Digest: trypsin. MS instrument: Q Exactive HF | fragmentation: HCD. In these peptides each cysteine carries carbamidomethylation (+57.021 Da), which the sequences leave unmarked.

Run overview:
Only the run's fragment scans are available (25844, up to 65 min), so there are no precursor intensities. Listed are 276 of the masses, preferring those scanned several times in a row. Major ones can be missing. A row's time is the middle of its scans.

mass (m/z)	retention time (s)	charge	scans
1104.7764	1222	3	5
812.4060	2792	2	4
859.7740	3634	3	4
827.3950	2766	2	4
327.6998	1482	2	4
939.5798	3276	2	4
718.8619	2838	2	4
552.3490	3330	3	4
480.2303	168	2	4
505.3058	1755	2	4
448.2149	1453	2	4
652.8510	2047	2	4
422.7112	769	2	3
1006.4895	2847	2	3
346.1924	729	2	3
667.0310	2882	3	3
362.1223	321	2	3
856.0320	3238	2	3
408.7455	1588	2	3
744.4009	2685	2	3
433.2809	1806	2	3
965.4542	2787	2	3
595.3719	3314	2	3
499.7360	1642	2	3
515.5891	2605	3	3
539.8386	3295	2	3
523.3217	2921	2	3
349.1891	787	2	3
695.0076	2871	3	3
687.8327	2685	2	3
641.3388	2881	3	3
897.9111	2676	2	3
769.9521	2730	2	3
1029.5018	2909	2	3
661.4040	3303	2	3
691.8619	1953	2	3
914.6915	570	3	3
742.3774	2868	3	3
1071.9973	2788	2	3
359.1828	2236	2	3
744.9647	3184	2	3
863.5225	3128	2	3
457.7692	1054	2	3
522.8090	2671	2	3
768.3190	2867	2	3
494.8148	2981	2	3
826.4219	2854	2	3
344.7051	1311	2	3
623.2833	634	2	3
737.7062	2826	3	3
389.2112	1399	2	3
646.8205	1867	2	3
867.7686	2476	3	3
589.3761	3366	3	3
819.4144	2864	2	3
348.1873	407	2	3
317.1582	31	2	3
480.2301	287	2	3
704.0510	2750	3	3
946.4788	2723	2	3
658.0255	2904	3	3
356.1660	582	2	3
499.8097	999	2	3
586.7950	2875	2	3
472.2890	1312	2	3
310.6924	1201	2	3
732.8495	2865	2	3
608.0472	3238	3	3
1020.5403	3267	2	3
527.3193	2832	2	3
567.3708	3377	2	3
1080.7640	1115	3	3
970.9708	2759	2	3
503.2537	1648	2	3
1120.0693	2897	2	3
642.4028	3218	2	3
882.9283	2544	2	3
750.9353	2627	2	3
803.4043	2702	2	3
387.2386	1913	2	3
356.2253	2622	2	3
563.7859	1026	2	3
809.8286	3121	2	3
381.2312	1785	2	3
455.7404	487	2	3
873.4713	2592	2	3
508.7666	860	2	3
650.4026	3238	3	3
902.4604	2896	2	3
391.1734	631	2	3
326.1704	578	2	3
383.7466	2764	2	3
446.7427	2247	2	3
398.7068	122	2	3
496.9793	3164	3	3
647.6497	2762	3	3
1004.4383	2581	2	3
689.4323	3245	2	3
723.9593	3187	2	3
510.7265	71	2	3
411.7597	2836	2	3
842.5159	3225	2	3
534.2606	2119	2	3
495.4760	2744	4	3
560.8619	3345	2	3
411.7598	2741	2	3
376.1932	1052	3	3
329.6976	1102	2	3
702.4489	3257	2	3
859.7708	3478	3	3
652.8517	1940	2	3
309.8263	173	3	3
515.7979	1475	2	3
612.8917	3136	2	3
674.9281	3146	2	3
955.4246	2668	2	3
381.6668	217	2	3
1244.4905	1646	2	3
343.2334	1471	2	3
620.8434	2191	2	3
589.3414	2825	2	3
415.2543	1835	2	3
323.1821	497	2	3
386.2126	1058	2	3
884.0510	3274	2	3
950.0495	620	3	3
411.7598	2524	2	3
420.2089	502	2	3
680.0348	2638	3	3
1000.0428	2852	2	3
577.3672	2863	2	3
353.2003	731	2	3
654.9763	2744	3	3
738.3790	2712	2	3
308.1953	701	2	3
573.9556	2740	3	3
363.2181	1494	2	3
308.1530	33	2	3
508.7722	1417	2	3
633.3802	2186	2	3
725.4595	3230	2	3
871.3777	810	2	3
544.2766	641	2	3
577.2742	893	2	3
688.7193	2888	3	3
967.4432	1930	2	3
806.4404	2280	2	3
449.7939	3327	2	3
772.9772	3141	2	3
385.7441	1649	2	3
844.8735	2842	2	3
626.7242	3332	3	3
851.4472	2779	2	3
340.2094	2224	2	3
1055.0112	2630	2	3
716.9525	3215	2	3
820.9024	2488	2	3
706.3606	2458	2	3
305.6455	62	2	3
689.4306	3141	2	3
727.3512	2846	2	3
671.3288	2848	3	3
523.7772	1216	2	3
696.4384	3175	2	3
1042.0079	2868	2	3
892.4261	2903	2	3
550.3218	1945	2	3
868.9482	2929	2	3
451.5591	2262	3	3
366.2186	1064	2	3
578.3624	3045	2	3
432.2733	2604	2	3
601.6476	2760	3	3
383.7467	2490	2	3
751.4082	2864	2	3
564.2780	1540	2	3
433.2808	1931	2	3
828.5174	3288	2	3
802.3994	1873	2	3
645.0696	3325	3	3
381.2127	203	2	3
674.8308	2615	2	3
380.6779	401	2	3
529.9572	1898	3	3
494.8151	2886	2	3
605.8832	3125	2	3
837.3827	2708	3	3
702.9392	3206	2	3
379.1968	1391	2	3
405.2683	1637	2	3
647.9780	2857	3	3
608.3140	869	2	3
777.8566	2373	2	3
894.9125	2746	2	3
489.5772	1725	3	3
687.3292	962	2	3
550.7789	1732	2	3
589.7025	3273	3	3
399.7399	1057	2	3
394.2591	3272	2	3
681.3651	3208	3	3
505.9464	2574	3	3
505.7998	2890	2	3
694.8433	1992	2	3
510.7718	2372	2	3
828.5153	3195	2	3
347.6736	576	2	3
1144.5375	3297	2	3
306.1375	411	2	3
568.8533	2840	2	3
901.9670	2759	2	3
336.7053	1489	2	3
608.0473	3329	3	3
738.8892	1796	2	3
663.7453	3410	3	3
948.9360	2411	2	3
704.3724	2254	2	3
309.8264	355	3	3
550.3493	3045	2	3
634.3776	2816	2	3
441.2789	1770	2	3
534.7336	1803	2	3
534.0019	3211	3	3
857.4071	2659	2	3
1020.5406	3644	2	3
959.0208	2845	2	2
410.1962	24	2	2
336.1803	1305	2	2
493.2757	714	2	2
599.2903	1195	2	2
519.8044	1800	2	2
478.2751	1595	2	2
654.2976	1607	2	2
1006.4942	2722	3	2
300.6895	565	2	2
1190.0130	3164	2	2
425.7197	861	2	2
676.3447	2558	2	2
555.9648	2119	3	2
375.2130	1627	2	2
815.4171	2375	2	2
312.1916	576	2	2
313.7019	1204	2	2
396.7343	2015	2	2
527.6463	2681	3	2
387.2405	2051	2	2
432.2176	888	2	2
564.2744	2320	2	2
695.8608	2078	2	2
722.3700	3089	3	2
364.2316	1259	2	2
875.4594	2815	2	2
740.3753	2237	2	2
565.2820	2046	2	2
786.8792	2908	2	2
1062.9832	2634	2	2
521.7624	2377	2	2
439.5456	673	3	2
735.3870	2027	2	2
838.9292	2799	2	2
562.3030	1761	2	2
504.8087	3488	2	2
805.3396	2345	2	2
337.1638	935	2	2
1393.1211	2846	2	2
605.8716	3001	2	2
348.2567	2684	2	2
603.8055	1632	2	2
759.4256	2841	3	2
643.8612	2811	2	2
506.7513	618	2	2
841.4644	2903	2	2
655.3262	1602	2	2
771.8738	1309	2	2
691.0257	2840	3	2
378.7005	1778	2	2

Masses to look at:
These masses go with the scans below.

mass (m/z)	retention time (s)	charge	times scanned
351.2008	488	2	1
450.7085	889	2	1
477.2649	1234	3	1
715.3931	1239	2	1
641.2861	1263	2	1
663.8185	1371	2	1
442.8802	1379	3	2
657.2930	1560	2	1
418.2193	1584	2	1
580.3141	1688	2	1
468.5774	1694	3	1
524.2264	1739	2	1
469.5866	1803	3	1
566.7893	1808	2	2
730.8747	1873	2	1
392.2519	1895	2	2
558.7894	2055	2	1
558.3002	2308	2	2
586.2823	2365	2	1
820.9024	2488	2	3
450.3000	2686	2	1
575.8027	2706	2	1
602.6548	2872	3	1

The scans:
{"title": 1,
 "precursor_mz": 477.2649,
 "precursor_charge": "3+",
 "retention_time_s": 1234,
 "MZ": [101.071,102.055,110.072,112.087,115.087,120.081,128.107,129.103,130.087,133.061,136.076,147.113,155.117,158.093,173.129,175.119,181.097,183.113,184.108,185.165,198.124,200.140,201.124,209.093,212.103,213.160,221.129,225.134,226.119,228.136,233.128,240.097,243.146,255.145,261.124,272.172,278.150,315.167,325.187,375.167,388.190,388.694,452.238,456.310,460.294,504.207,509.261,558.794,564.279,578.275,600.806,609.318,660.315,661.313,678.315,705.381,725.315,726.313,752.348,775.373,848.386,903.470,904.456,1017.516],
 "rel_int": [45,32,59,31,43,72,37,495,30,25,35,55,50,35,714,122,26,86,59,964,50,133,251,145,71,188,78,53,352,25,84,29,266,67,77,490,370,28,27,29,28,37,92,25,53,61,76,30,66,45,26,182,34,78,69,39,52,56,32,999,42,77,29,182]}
Peak labels:
m/z 775.373: y6
m/z 185.165: a2
m/z 173.129: int. VT-CO
m/z 272.172: y2
m/z 243.146: int. NK
m/z 201.124: int. VT
m/z 213.160: b2
m/z 1017.516: y8
m/z 609.318: y10^2
m/z 175.119: y1
m/z 452.238: y7^2
m/z 183.113: int. VT-H2O
m/z 903.470: y7
m/z 509.261: y8^2
m/z 212.103: int. PN
m/z 678.315: y5
m/z 255.145: y2-NH3
m/z 564.279: y4
m/z 504.207: int. PNYE
m/z 184.108: int. PN-CO
m/z 136.076: immonium Y
m/z 158.093: y1-NH3
m/z 660.315: y5-H2O
m/z 102.055: immonium E
m/z 112.087: immonium R-NH3
m/z 558.794: y9^2
m/z 375.167: int. PNY
m/z 388.190: y6^2
m/z 315.167: int. TVN
m/z 600.806: y10-NH3^2
Candidate peptides:
#1 LVTVNKPNYEPR [0.99]

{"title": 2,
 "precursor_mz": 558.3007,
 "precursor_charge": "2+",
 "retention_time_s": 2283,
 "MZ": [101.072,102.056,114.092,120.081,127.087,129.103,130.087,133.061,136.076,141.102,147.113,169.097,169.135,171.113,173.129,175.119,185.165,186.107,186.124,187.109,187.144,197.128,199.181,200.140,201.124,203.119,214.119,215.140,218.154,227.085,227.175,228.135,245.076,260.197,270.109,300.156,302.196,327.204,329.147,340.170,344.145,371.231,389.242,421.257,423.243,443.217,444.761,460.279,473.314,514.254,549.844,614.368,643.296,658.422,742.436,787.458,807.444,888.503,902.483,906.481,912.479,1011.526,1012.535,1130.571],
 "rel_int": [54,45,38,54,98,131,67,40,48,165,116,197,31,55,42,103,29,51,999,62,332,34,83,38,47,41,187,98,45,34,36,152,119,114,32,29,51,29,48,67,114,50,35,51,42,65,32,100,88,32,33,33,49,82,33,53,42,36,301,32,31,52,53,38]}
Peak labels:
m/z 186.124: a2
m/z 902.483: y8
m/z 214.119: b2
m/z 129.103: y1-H2O
m/z 147.113: y1
m/z 260.197: y2
m/z 344.145: int. VDE
m/z 460.279: y4
m/z 658.422: y6
m/z 130.087: y1-NH3
m/z 443.217: int. VDEV
m/z 787.458: y7
m/z 371.231: y3-H2O
m/z 329.147: b3
m/z 102.056: immonium E
m/z 389.242: y3
m/z 300.156: int. VAE
Candidate peptides:
#1 NVDEVVAELK [0.99]

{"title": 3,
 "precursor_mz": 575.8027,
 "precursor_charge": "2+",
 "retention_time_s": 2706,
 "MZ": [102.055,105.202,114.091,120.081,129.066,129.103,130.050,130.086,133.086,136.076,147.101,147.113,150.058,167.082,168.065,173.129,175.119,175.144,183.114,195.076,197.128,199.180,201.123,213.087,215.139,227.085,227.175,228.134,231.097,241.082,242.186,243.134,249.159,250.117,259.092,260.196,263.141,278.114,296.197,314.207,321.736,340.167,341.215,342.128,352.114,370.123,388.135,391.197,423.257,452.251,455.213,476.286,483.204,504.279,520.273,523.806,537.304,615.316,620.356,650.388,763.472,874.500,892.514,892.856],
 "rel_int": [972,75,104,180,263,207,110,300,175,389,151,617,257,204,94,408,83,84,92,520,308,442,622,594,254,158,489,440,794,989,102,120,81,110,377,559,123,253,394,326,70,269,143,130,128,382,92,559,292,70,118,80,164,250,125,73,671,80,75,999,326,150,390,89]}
Peak labels:
m/z 650.388: y5
m/z 241.082: b2-H2O
m/z 102.055: a1
m/z 231.097: a2
m/z 537.304: y4
m/z 147.113: y1
m/z 260.196: y2
m/z 391.197: int. LNY
m/z 227.175: int. IL
m/z 199.180: int. IL-CO
m/z 228.134: int. LN
m/z 892.514: y7
m/z 136.076: immonium Y
m/z 370.123: b3-H2O
m/z 259.092: b2
m/z 763.472: y6
m/z 130.086: y1-NH3
m/z 423.257: y3
m/z 215.139: int. EI-CO
m/z 278.114: int. NY
m/z 504.279: int. ILNY
m/z 129.103: y1-H2O
m/z 483.204: b4-H2O
m/z 874.500: y7-H2O
m/z 520.273: y4-NH3
m/z 243.134: int. EI
m/z 250.117: int. NY-CO
m/z 242.186: y2-H2O
m/z 388.135: b3
Candidate peptides:
#1 EEEILNYLK [0.99]

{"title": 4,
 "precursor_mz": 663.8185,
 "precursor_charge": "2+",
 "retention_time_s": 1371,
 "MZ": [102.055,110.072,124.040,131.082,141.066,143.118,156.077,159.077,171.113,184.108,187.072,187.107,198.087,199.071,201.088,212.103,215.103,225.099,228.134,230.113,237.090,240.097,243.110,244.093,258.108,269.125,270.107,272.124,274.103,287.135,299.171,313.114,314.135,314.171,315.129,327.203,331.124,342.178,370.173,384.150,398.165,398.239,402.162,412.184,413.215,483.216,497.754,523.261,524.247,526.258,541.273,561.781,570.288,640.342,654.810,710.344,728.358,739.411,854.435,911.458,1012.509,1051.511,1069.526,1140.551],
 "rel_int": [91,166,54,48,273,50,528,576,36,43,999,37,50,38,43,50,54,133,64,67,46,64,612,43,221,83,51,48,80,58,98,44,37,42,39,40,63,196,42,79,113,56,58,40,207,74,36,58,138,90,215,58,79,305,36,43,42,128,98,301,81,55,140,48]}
Peak labels:
m/z 187.072: b2
m/z 243.110: y2
m/z 159.077: a2
m/z 156.077: y1
m/z 640.342: y6
m/z 911.458: y9
m/z 258.108: b3
m/z 541.273: y5
m/z 413.215: y4
m/z 342.178: y3
m/z 110.072: immonium H
m/z 1069.526: y11
m/z 524.247: y5-NH3
m/z 225.099: y2-H2O
m/z 739.411: y7
m/z 398.165: b5-H2O
m/z 854.435: y8
m/z 299.171: int. VQA
m/z 102.055: immonium E
m/z 526.258: y11-H2O^2
m/z 1012.509: y10
m/z 274.103: int. TGD
m/z 230.113: a3
m/z 240.097: b3-H2O
m/z 228.134: int. VQ
m/z 331.124: int. GTGD
m/z 561.781: y12-H2O^2
m/z 523.261: y5-H2O
m/z 287.135: a4
m/z 398.239: int. VVQA
m/z 1051.511: y11-H2O
m/z 215.103: int. DV
m/z 143.118: int. AV-CO
m/z 272.124: int. GDV
m/z 201.088: int. EA
m/z 314.171: int. DVV
m/z 327.203: int. VVQ
m/z 315.129: b4
m/z 187.107: int. VS
m/z 654.810: prec-H2O^2
m/z 497.754: y10-H2O^2
m/z 171.113: int. AV
Candidate peptides:
#1 GEAGTGDVVQAVSH [0.99]

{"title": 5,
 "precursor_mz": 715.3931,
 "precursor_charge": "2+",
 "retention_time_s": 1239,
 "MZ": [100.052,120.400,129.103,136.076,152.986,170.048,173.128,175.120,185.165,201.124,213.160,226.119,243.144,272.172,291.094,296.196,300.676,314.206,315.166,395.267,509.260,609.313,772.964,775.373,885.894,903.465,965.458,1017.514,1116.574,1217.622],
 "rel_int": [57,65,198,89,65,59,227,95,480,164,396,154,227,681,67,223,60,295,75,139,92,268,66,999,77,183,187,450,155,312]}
Same neutral mass as scan 1, in a different charge state and at about the same time. Recurring here: that scan's b2, y1, y2, y6, y7, y8, y8^2 and y10^2.
Peak labels:
m/z 775.373: y6
m/z 272.172: y2
m/z 185.165: a2
m/z 1017.514: y8
m/z 213.160: b2
m/z 1217.622: y10
m/z 314.206: b3
m/z 609.313: y10^2
m/z 243.144: int. NK
m/z 173.128: int. VT-CO
m/z 296.196: b3-H2O
m/z 903.465: y7
m/z 201.124: int. VT
m/z 1116.574: y9
m/z 395.267: b4-H2O
m/z 175.120: y1
m/z 509.260: y8^2
m/z 136.076: immonium Y
m/z 315.166: int. TVN
Candidate peptides:
#1 LVTVNKPNYEPR [0.99]

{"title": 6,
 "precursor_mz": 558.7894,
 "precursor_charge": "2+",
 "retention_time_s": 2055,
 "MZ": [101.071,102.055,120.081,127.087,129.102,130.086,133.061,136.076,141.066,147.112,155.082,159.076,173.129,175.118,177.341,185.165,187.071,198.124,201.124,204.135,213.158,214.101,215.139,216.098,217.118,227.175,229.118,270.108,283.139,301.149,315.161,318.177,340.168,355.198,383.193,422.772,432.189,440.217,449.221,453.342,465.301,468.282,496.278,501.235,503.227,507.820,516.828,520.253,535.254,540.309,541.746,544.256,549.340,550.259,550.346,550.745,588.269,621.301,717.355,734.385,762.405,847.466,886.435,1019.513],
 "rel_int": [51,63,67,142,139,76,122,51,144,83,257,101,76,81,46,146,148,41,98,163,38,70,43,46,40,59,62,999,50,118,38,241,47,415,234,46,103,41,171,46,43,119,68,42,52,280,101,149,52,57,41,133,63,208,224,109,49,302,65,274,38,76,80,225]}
Peak labels:
m/z 270.108: b3
m/z 355.198: a4
m/z 621.301: y6
m/z 734.385: y7
m/z 155.082: b2
m/z 318.177: y3
m/z 383.193: b4
m/z 1019.513: y10
m/z 449.221: y4
m/z 204.135: y2
m/z 520.253: y5
m/z 127.087: a2
m/z 129.102: y1-H2O
m/z 468.282: a5
m/z 301.149: y3-NH3
m/z 432.189: y4-NH3
m/z 201.124: int. DI-CO
m/z 147.112: y1
m/z 847.466: y8
m/z 130.086: y1-NH3
m/z 496.278: b5
m/z 717.355: y7-NH3
m/z 229.118: int. DI
m/z 227.175: int. IL
m/z 503.227: y5-NH3
m/z 215.139: int. LT
Candidate peptides:
#1 PGDILTAMNGK [0.99]

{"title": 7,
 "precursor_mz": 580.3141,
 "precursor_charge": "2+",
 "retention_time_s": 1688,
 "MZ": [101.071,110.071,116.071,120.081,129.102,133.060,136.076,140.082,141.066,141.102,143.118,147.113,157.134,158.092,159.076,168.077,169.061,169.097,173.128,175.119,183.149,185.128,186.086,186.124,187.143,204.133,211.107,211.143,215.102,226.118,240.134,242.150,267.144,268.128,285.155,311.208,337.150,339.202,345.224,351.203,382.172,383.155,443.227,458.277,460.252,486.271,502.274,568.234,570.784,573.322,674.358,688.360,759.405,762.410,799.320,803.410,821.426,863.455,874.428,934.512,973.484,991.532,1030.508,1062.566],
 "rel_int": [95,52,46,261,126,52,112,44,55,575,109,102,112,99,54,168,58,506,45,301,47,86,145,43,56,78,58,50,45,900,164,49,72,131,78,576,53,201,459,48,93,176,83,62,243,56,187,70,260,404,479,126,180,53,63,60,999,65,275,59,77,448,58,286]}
Peak labels:
m/z 821.426: y8
m/z 226.118: b3
m/z 311.208: a4
m/z 141.102: a2
m/z 169.097: b2
m/z 674.358: y7
m/z 991.532: y10
m/z 175.119: y1
m/z 1062.566: y11
m/z 120.081: immonium F
m/z 339.202: b4
m/z 502.274: y5
m/z 158.092: y1-NH3
m/z 101.071: immonium Q
m/z 458.277: a5
m/z 803.410: y8-H2O
m/z 934.512: y9
m/z 486.271: b5
m/z 242.150: int. AGI
Candidate peptides:
#1 PAGIFTAGAAQR [0.99]

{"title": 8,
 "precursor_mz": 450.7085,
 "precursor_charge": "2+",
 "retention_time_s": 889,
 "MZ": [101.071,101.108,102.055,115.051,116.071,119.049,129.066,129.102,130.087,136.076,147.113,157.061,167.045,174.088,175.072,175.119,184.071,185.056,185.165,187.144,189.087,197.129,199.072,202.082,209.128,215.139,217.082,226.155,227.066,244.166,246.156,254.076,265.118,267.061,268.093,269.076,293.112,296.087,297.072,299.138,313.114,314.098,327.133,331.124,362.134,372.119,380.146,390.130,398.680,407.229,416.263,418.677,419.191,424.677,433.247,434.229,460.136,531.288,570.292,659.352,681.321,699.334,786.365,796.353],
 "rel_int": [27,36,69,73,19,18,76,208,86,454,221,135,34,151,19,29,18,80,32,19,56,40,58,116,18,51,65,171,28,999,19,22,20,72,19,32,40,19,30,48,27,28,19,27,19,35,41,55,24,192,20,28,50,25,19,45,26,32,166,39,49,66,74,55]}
Peak labels:
m/z 244.166: y2
m/z 136.076: immonium Y
m/z 147.113: y1
m/z 129.102: y1-H2O
m/z 407.229: y3
m/z 226.155: y2-H2O
m/z 570.292: y4
m/z 174.088: a2
m/z 202.082: b2
m/z 130.087: y1-NH3
m/z 185.056: b2-NH3
m/z 786.365: y6
m/z 102.055: immonium E
m/z 699.334: y5
m/z 217.082: int. SE
m/z 199.072: int. SE-H2O
m/z 189.087: int. SE-CO
m/z 681.321: y5-H2O
m/z 299.138: int. YY-CO
m/z 380.146: int. SEY
m/z 293.112: int. EY
m/z 101.108: immonium K
m/z 314.098: b3-NH3
m/z 313.114: b3-H2O
m/z 331.124: b3
m/z 265.118: int. EY-CO
m/z 362.134: int. SEY-H2O
m/z 327.133: int. YY
m/z 184.071: b2-H2O
Candidate peptides:
#1 NSEYYPK [0.99]

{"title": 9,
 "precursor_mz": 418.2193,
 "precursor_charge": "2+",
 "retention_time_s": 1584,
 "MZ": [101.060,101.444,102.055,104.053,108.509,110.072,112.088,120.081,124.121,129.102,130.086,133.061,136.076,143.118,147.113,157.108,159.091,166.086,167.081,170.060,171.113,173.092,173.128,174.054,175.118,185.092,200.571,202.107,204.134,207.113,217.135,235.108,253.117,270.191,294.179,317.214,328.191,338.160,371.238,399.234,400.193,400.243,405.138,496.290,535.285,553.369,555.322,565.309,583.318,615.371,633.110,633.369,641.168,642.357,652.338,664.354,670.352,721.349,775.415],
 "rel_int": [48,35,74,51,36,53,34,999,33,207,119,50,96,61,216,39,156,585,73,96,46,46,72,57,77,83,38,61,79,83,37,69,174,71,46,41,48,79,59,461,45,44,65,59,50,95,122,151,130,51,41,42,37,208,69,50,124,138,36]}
Peak labels:
m/z 120.081: immonium F
m/z 166.086: y1
m/z 399.234: b3
m/z 642.357: a6
m/z 253.117: y2
m/z 565.309: b5-H2O
m/z 583.318: b5
m/z 670.352: b6
m/z 555.322: a5
m/z 185.092: int. PS
m/z 102.055: immonium E
m/z 167.081: int. PS-H2O
m/z 270.191: b2
m/z 652.338: b6-H2O
m/z 235.108: y2-H2O
m/z 371.238: a3
m/z 496.290: b4
m/z 112.088: immonium R-NH3
Candidate peptides:
#1 RLEPSSF [0.95]

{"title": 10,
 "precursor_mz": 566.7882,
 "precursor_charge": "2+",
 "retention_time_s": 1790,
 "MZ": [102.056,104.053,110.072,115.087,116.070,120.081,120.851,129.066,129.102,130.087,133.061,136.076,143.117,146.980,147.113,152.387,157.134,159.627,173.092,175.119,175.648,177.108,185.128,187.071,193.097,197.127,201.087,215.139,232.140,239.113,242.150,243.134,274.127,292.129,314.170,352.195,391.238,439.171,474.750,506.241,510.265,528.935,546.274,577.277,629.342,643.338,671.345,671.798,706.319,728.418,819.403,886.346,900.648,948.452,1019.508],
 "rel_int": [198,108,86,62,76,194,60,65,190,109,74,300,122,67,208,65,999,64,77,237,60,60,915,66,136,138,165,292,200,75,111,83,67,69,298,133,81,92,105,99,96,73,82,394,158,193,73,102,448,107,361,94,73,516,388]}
Peak labels:
m/z 157.134: a2
m/z 185.128: b2
m/z 948.452: y8
m/z 706.319: y6
m/z 577.277: y5
m/z 819.403: y7
m/z 314.170: b3
m/z 215.139: int. EI-CO
m/z 175.119: y1
m/z 102.056: immonium E
m/z 201.087: int. AE
m/z 104.053: immonium M
m/z 506.241: y4
m/z 243.134: int. EI
m/z 173.092: int. AE-CO
Candidate peptides:
#1 IAEIEAEMAR [0.95]

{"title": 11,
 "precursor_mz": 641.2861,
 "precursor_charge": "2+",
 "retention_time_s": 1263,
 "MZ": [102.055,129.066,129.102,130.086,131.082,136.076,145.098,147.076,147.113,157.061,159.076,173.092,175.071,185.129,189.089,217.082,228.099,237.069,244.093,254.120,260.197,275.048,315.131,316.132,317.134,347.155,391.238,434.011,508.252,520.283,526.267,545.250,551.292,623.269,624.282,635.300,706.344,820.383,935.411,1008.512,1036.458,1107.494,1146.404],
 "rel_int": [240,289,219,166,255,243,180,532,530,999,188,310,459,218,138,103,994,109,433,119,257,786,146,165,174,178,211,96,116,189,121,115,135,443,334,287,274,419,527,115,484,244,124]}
Peak labels:
m/z 157.061: b2-H2O
m/z 228.099: b3-H2O
m/z 147.076: a2
m/z 147.113: y1
m/z 935.411: y8
m/z 1036.458: y9
m/z 175.071: b2
m/z 820.383: y7
m/z 173.092: int. AT
m/z 635.300: y5
m/z 706.344: y6
m/z 260.197: y2
m/z 131.082: int. SA-CO
m/z 1107.494: y10
m/z 102.055: immonium E
m/z 129.102: y1-H2O
m/z 391.238: y3
m/z 520.283: y4
m/z 159.076: int. SA
m/z 145.098: int. AT-CO
m/z 347.155: b4
m/z 130.086: y1-NH3
m/z 189.089: int. TD-CO
m/z 545.250: y10-H2O^2
m/z 217.082: int. TD
Candidate peptides:
#1 SSATDNADEMIK [0.99]

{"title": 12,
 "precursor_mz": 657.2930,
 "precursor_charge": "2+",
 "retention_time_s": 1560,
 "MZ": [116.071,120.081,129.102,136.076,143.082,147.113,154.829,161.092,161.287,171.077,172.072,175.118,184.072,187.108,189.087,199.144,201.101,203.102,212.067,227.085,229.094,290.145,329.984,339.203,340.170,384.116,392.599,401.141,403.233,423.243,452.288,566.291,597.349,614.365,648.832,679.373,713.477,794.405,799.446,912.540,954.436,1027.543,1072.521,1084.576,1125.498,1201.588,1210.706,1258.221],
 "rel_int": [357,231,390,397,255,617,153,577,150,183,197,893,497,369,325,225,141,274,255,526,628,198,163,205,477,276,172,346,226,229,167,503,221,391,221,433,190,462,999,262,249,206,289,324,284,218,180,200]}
Peak labels:
m/z 175.118: y1
m/z 161.092: a2
m/z 566.291: y4
m/z 794.405: y6
m/z 679.373: y5
m/z 136.076: immonium Y
m/z 189.087: b2
m/z 1125.498: y9
m/z 954.436: y7
m/z 403.233: y3
m/z 290.145: y2
m/z 171.077: b2-H2O
Candidate peptides:
#1 STGNCDIYLDR [0.99]

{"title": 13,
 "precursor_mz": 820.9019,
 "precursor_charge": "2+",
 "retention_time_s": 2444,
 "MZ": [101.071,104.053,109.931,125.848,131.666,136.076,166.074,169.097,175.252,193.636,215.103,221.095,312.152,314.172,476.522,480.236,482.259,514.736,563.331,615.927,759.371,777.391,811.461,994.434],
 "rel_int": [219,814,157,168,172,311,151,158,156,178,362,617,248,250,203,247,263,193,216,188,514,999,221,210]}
Peak labels:
m/z 104.053: immonium M
m/z 221.095: y2
m/z 215.103: b2
m/z 482.259: b5
m/z 314.172: b3
m/z 101.071: immonium Q
Candidate peptides:
#1 VDVPAPDVNTNGQIMA [0.85]

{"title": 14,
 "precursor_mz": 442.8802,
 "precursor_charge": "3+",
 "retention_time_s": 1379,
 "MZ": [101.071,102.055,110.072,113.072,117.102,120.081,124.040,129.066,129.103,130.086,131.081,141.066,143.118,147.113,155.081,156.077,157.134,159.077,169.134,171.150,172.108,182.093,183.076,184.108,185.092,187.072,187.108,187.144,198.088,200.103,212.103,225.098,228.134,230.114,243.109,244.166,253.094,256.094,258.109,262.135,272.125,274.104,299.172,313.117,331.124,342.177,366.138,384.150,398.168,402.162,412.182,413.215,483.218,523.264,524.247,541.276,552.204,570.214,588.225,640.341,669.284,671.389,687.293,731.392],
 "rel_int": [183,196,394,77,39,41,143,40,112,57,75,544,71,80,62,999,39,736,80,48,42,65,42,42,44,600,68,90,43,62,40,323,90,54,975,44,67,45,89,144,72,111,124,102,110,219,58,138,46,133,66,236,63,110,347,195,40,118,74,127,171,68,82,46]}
Same neutral mass as scan 4, at another charge and at about the same time. The peaks in common include that scan's b2, b3, y1, y2, y3, y4, y5 and y6.
Peak labels:
m/z 156.077: y1
m/z 243.109: y2
m/z 159.077: a2
m/z 187.072: b2
m/z 110.072: immonium H
m/z 524.247: y5-NH3
m/z 225.098: y2-H2O
m/z 413.215: y4
m/z 342.177: y3
m/z 102.055: immonium E
m/z 541.276: y5
m/z 101.071: immonium Q
m/z 669.284: b8-H2O
m/z 262.135: y5-H2O^2
m/z 640.341: y6
m/z 299.172: int. VQA
m/z 570.214: b7-H2O
m/z 274.104: int. TGD
m/z 523.264: y5-H2O
m/z 331.124: int. GTGD
m/z 228.134: int. VQ
m/z 258.109: b3
m/z 687.293: b8
m/z 588.225: b7
m/z 272.125: int. GDV
m/z 187.108: int. VS
m/z 200.103: int. QA
m/z 230.114: a3
m/z 398.168: b5-H2O
m/z 256.094: int. TGD-H2O
m/z 172.108: int. QA-CO
m/z 129.066: int. AG
Candidate peptides:
#1 GEAGTGDVVQAVSH [0.99]

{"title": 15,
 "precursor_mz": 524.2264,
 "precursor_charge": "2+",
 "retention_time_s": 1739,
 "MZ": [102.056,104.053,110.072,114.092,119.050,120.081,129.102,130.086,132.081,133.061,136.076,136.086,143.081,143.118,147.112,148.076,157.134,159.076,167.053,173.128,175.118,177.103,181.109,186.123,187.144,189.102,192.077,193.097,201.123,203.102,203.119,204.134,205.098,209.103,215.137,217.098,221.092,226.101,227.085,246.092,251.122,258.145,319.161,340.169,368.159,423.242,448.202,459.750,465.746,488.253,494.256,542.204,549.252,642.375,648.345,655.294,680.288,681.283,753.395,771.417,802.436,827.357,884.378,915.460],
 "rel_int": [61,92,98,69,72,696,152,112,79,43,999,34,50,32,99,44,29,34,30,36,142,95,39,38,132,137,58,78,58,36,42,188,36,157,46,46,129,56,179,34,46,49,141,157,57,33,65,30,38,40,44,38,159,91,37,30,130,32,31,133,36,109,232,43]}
Peak labels:
m/z 136.076: immonium Y
m/z 120.081: immonium F
m/z 884.378: y8
m/z 204.134: y2
m/z 549.252: y5
m/z 340.169: a3
m/z 129.102: y1-H2O
m/z 319.161: y3
m/z 680.288: y6
m/z 221.092: b2
m/z 130.086: y1-NH3
m/z 827.357: y7
m/z 147.112: y1
m/z 177.103: int. GF-CO
m/z 104.053: immonium M
m/z 193.097: a2
m/z 448.202: y4
m/z 102.056: immonium E
m/z 368.159: b3
m/z 186.123: y2-H2O
m/z 205.098: int. GF
Candidate peptides:
#1 YGFMTEDGK [0.99]

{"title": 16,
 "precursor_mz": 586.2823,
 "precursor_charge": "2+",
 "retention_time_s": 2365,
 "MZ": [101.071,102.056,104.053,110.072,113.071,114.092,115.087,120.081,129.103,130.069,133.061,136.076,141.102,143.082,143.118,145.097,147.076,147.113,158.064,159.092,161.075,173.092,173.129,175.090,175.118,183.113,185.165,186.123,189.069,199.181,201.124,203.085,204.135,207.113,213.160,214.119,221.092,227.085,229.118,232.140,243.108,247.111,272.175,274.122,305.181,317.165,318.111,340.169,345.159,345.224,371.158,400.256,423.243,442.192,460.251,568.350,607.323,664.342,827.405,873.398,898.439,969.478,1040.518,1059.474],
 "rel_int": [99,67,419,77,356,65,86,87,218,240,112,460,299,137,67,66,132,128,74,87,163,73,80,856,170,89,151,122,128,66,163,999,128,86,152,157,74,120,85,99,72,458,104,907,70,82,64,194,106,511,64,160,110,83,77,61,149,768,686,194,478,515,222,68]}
Peak labels:
m/z 203.085: b2
m/z 274.122: b3
m/z 175.090: a2
m/z 664.342: y6
m/z 827.405: y7
m/z 969.478: y9
m/z 345.224: y3
m/z 898.439: y8
m/z 136.076: immonium Y
m/z 104.053: immonium M
m/z 1040.518: y10
m/z 175.118: y1
m/z 201.124: int. DI-CO
m/z 214.119: int. AAA
m/z 607.323: y5
m/z 143.082: int. AA
m/z 345.159: b4
m/z 232.140: y2
m/z 120.081: immonium F
m/z 115.087: int. AA-CO
m/z 229.118: int. DI
m/z 317.165: a4
m/z 460.251: y4
m/z 221.092: int. YG
Candidate peptides:
#1 MAAAYGFDIGR [0.99]

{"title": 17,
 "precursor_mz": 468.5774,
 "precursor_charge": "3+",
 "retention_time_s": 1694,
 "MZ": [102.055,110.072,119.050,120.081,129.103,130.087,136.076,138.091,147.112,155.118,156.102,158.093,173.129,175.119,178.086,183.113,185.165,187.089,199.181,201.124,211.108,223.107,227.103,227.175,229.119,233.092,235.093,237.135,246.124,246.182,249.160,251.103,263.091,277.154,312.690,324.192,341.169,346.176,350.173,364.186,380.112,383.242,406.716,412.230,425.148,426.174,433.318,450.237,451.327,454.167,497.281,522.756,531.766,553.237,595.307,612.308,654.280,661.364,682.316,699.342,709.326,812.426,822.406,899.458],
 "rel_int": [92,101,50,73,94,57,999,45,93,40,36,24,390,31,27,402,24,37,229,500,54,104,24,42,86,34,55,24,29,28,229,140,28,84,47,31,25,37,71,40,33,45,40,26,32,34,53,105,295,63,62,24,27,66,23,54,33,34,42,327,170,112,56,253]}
Peak labels:
m/z 136.076: immonium Y
m/z 201.124: a2
m/z 699.342: y6
m/z 899.458: y8
m/z 249.160: int. LY-CO
m/z 251.103: int. YS
m/z 812.426: y7
m/z 450.237: y8^2
m/z 223.107: int. YS-CO
m/z 110.072: immonium H
m/z 129.103: y1-H2O
m/z 147.112: y1
m/z 102.055: a1
m/z 229.119: b2
m/z 277.154: int. LY
m/z 350.173: y6^2
m/z 454.167: int. SDNH
m/z 497.281: y4
m/z 130.087: y1-NH3
m/z 612.308: y5
m/z 211.108: b2-H2O
m/z 383.242: y3
m/z 682.316: y6-NH3
m/z 364.186: int. LYS
m/z 406.716: y7^2
m/z 346.176: int. LYS-H2O
m/z 233.092: int. YS-H2O
m/z 324.192: b3-H2O
m/z 246.182: y2
m/z 531.766: y9^2
m/z 341.169: y6-H2O^2
m/z 237.135: int. HV
m/z 522.756: y9-H2O^2
Candidate peptides:
#1 EVLYSLSDNHVK [0.99]

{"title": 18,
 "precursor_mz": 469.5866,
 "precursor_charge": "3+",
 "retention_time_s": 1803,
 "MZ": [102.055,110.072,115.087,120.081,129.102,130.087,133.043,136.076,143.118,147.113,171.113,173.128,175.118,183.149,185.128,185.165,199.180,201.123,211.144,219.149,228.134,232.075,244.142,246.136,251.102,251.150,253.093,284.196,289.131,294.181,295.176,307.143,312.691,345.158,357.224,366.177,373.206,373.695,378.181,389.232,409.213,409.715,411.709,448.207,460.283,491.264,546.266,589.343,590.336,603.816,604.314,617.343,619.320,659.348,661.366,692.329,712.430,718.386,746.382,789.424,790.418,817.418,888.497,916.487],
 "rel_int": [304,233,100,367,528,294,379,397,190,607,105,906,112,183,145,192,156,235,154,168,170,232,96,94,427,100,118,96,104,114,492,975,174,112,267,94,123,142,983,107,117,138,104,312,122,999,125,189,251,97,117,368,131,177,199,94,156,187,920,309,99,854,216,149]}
Peak labels:
m/z 491.264: y4
m/z 378.181: y3
m/z 307.143: y2
m/z 746.382: b6
m/z 173.128: a2
m/z 817.418: b7
m/z 147.113: y1
m/z 129.102: y1-H2O
m/z 136.076: immonium Y
m/z 133.043: immonium C(cam)
m/z 617.343: b5
m/z 789.424: a7
m/z 102.055: immonium E
m/z 130.087: y1-NH3
m/z 357.224: b3
m/z 590.336: y5
m/z 201.123: b2
m/z 232.075: int. AC
m/z 888.497: a8
m/z 661.366: y6
m/z 143.118: int. AV-CO
m/z 589.343: a5
m/z 718.386: a6
m/z 916.487: b8
m/z 185.128: int. IA
m/z 373.695: b6^2
m/z 546.266: int. RPYE
m/z 409.213: b7^2
m/z 604.314: y10^2 M+1
m/z 345.158: int. IAC
m/z 171.113: int. AV
m/z 289.131: y2-H2O
m/z 790.418: y7
m/z 603.816: y10^2
m/z 284.196: int. AVI
m/z 246.136: y4^2
Candidate peptides:
#1 SLRPYEAVIACK [0.99]

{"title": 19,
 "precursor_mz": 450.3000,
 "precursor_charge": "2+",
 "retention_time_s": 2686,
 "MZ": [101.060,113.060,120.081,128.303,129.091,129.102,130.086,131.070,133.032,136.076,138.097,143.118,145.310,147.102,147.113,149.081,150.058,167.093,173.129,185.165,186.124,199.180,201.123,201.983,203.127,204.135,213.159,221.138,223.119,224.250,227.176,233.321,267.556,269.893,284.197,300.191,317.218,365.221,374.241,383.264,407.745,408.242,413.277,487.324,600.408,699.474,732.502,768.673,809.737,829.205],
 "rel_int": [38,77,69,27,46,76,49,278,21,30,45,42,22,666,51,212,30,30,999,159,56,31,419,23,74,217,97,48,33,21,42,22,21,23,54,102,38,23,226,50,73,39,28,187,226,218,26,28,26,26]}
Peak labels:
m/z 173.129: a2
m/z 201.123: b2
m/z 374.241: y4
m/z 600.408: y6
m/z 699.474: y7
m/z 204.135: y2
m/z 487.324: y5
m/z 185.165: int. LV-CO
m/z 300.191: b3
m/z 213.159: int. LV
m/z 129.102: y1-H2O
m/z 186.124: y2-H2O
m/z 284.197: int. LIG
m/z 147.113: y1
m/z 383.264: int. VLIG
m/z 130.086: y1-NH3
m/z 227.176: int. LI
m/z 317.218: y3
m/z 199.180: int. LI-CO
m/z 413.277: b4
Candidate peptides:
#1 SLVLIGLGK [0.99]

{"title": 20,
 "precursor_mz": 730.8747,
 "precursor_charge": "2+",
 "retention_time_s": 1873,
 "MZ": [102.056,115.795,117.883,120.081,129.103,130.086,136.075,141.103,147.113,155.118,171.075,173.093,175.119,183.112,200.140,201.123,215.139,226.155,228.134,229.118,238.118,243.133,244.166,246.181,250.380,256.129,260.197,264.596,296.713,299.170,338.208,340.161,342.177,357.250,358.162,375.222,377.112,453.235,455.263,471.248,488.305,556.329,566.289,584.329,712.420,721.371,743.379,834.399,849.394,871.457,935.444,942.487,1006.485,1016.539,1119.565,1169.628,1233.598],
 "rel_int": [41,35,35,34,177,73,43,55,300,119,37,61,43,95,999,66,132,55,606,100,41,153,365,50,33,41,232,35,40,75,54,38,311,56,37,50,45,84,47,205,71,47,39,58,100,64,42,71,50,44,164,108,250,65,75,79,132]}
Peak labels:
m/z 200.140: a2
m/z 228.134: b2
m/z 244.166: y2
m/z 342.177: b3
m/z 147.113: y1
m/z 1006.485: y9
m/z 129.103: y1-H2O
m/z 935.444: y8
m/z 942.487: y9-CH4SO
m/z 229.118: int. DI
m/z 1119.565: y10
m/z 299.170: int. NLA
m/z 130.086: y1-NH3
m/z 834.399: y7
m/z 201.123: int. DI-CO
m/z 173.093: int. AT
m/z 357.250: y3
m/z 226.155: y2-H2O
m/z 455.263: b4
m/z 377.112: int. NM[+15.9949]D
m/z 871.457: y8-CH4SO
Candidate peptides:
#1 NINLATTNM[+15.9949]DIPK [0.99]

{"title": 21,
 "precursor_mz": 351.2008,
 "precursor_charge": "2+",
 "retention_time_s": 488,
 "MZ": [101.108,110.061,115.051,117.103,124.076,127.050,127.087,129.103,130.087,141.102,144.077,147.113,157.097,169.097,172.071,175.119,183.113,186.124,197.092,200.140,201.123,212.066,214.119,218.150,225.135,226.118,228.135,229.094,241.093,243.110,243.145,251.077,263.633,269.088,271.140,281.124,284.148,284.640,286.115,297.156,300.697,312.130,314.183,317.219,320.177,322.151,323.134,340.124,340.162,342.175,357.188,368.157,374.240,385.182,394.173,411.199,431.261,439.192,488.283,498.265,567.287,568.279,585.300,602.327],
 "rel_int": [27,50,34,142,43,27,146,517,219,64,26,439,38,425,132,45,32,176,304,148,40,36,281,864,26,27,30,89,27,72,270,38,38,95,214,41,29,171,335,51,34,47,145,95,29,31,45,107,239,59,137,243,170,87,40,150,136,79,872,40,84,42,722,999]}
Peak labels:
m/z 602.327: y7
m/z 488.283: y6
m/z 218.150: y2
m/z 585.300: y7-NH3
m/z 129.103: y1-H2O
m/z 147.113: y1
m/z 286.115: int. NGGG
m/z 197.092: b2-NH3
m/z 214.119: b2
m/z 243.145: a3
m/z 368.157: b5-NH3
m/z 130.087: y1-NH3
m/z 271.140: b3
m/z 186.124: a2
m/z 374.240: y4
m/z 200.140: y2-H2O
m/z 357.188: a5
m/z 431.261: y5
m/z 172.071: int. NG
m/z 317.219: y3
m/z 229.094: int. NGG
m/z 385.182: b5
m/z 201.123: y2-NH3
m/z 157.097: int. GV
m/z 115.051: int. GG
m/z 228.135: int. GVA
m/z 101.108: immonium K
m/z 144.077: int. NG-CO
Candidate peptides:
#1 VNGGGVAK [0.99]

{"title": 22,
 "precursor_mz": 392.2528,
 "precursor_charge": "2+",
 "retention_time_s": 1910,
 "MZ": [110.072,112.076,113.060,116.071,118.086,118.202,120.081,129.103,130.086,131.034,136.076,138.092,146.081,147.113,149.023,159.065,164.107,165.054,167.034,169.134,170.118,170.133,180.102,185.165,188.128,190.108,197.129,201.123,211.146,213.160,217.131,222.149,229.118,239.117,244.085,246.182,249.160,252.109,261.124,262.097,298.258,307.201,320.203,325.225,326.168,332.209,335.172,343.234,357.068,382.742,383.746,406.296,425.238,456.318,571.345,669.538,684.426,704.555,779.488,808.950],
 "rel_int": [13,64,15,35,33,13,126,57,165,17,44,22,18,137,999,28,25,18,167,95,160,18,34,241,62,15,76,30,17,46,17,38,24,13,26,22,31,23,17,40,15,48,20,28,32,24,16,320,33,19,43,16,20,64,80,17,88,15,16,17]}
Peak labels:
m/z 343.234: y3
m/z 185.165: a2
m/z 130.086: y1-NH3
m/z 147.113: y1
m/z 684.426: y6
m/z 571.345: y5
m/z 456.318: y4
m/z 129.103: y1-H2O
m/z 213.160: b2
m/z 326.168: int. DIP
m/z 325.225: y3-H2O
m/z 246.182: y2
m/z 425.238: int. DIPV
Candidate peptides:
#1 VLDIPVK [0.99]

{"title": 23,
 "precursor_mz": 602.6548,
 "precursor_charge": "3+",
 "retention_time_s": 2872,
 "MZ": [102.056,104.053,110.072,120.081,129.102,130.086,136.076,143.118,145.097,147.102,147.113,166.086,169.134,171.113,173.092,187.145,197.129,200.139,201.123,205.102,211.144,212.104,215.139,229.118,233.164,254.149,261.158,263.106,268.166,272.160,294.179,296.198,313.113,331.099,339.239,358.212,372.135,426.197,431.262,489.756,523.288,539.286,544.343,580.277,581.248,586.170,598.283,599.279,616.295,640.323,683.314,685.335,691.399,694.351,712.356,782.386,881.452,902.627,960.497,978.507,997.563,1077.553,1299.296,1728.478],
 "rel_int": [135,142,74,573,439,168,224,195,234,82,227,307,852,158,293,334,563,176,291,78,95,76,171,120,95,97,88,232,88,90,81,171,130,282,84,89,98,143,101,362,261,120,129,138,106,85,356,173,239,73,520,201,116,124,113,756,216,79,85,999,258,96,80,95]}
Peak labels:
m/z 978.507: y9
m/z 169.134: int. VP-CO
m/z 782.386: y7
m/z 120.081: immonium F
m/z 197.129: int. VP
m/z 683.314: y6
m/z 129.102: y1-H2O
m/z 489.756: y9^2
m/z 598.283: b6-H2O
m/z 187.145: int. TI-CO
m/z 173.092: b2
m/z 201.123: int. ID-CO
m/z 523.288: y5
m/z 616.295: b6
m/z 145.097: a2
m/z 147.113: y1
m/z 881.452: y8
m/z 215.139: int. TI
m/z 296.198: int. VPV
m/z 130.086: y1-NH3
m/z 229.118: int. ID
m/z 539.286: y10^2
m/z 712.356: b7-NH3
m/z 268.166: b3-H2O
m/z 960.497: y9-H2O
m/z 294.179: y2
Candidate peptides:
#1 ATIDNTIVPVVCGTAFK [0.99]

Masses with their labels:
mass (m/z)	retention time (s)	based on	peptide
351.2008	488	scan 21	VNGGGVAK
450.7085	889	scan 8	NSEYYPK
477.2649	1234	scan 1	LVTVNKPNYEPR
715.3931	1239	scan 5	LVTVNKPNYEPR
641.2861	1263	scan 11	SSATDNADEMIK
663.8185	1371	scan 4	GEAGTGDVVQAVSH
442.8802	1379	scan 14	GEAGTGDVVQAVSH
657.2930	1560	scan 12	STGNCDIYLDR
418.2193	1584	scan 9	RLEPSSF
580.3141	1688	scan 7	PAGIFTAGAAQR
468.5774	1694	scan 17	EVLYSLSDNHVK
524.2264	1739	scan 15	YGFMTEDGK
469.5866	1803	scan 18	SLRPYEAVIACK
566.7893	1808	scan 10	IAEIEAEMAR
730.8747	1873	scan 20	NINLATTNM[+15.9949]DIPK
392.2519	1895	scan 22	VLDIPVK
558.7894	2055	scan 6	PGDILTAMNGK
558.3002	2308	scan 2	NVDEVVAELK
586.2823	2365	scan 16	MAAAYGFDIGR
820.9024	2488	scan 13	VDVPAPDVNTNGQIMA
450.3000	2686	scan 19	SLVLIGLGK
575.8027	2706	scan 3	EEEILNYLK
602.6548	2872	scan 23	ATIDNTIVPVVCGTAFK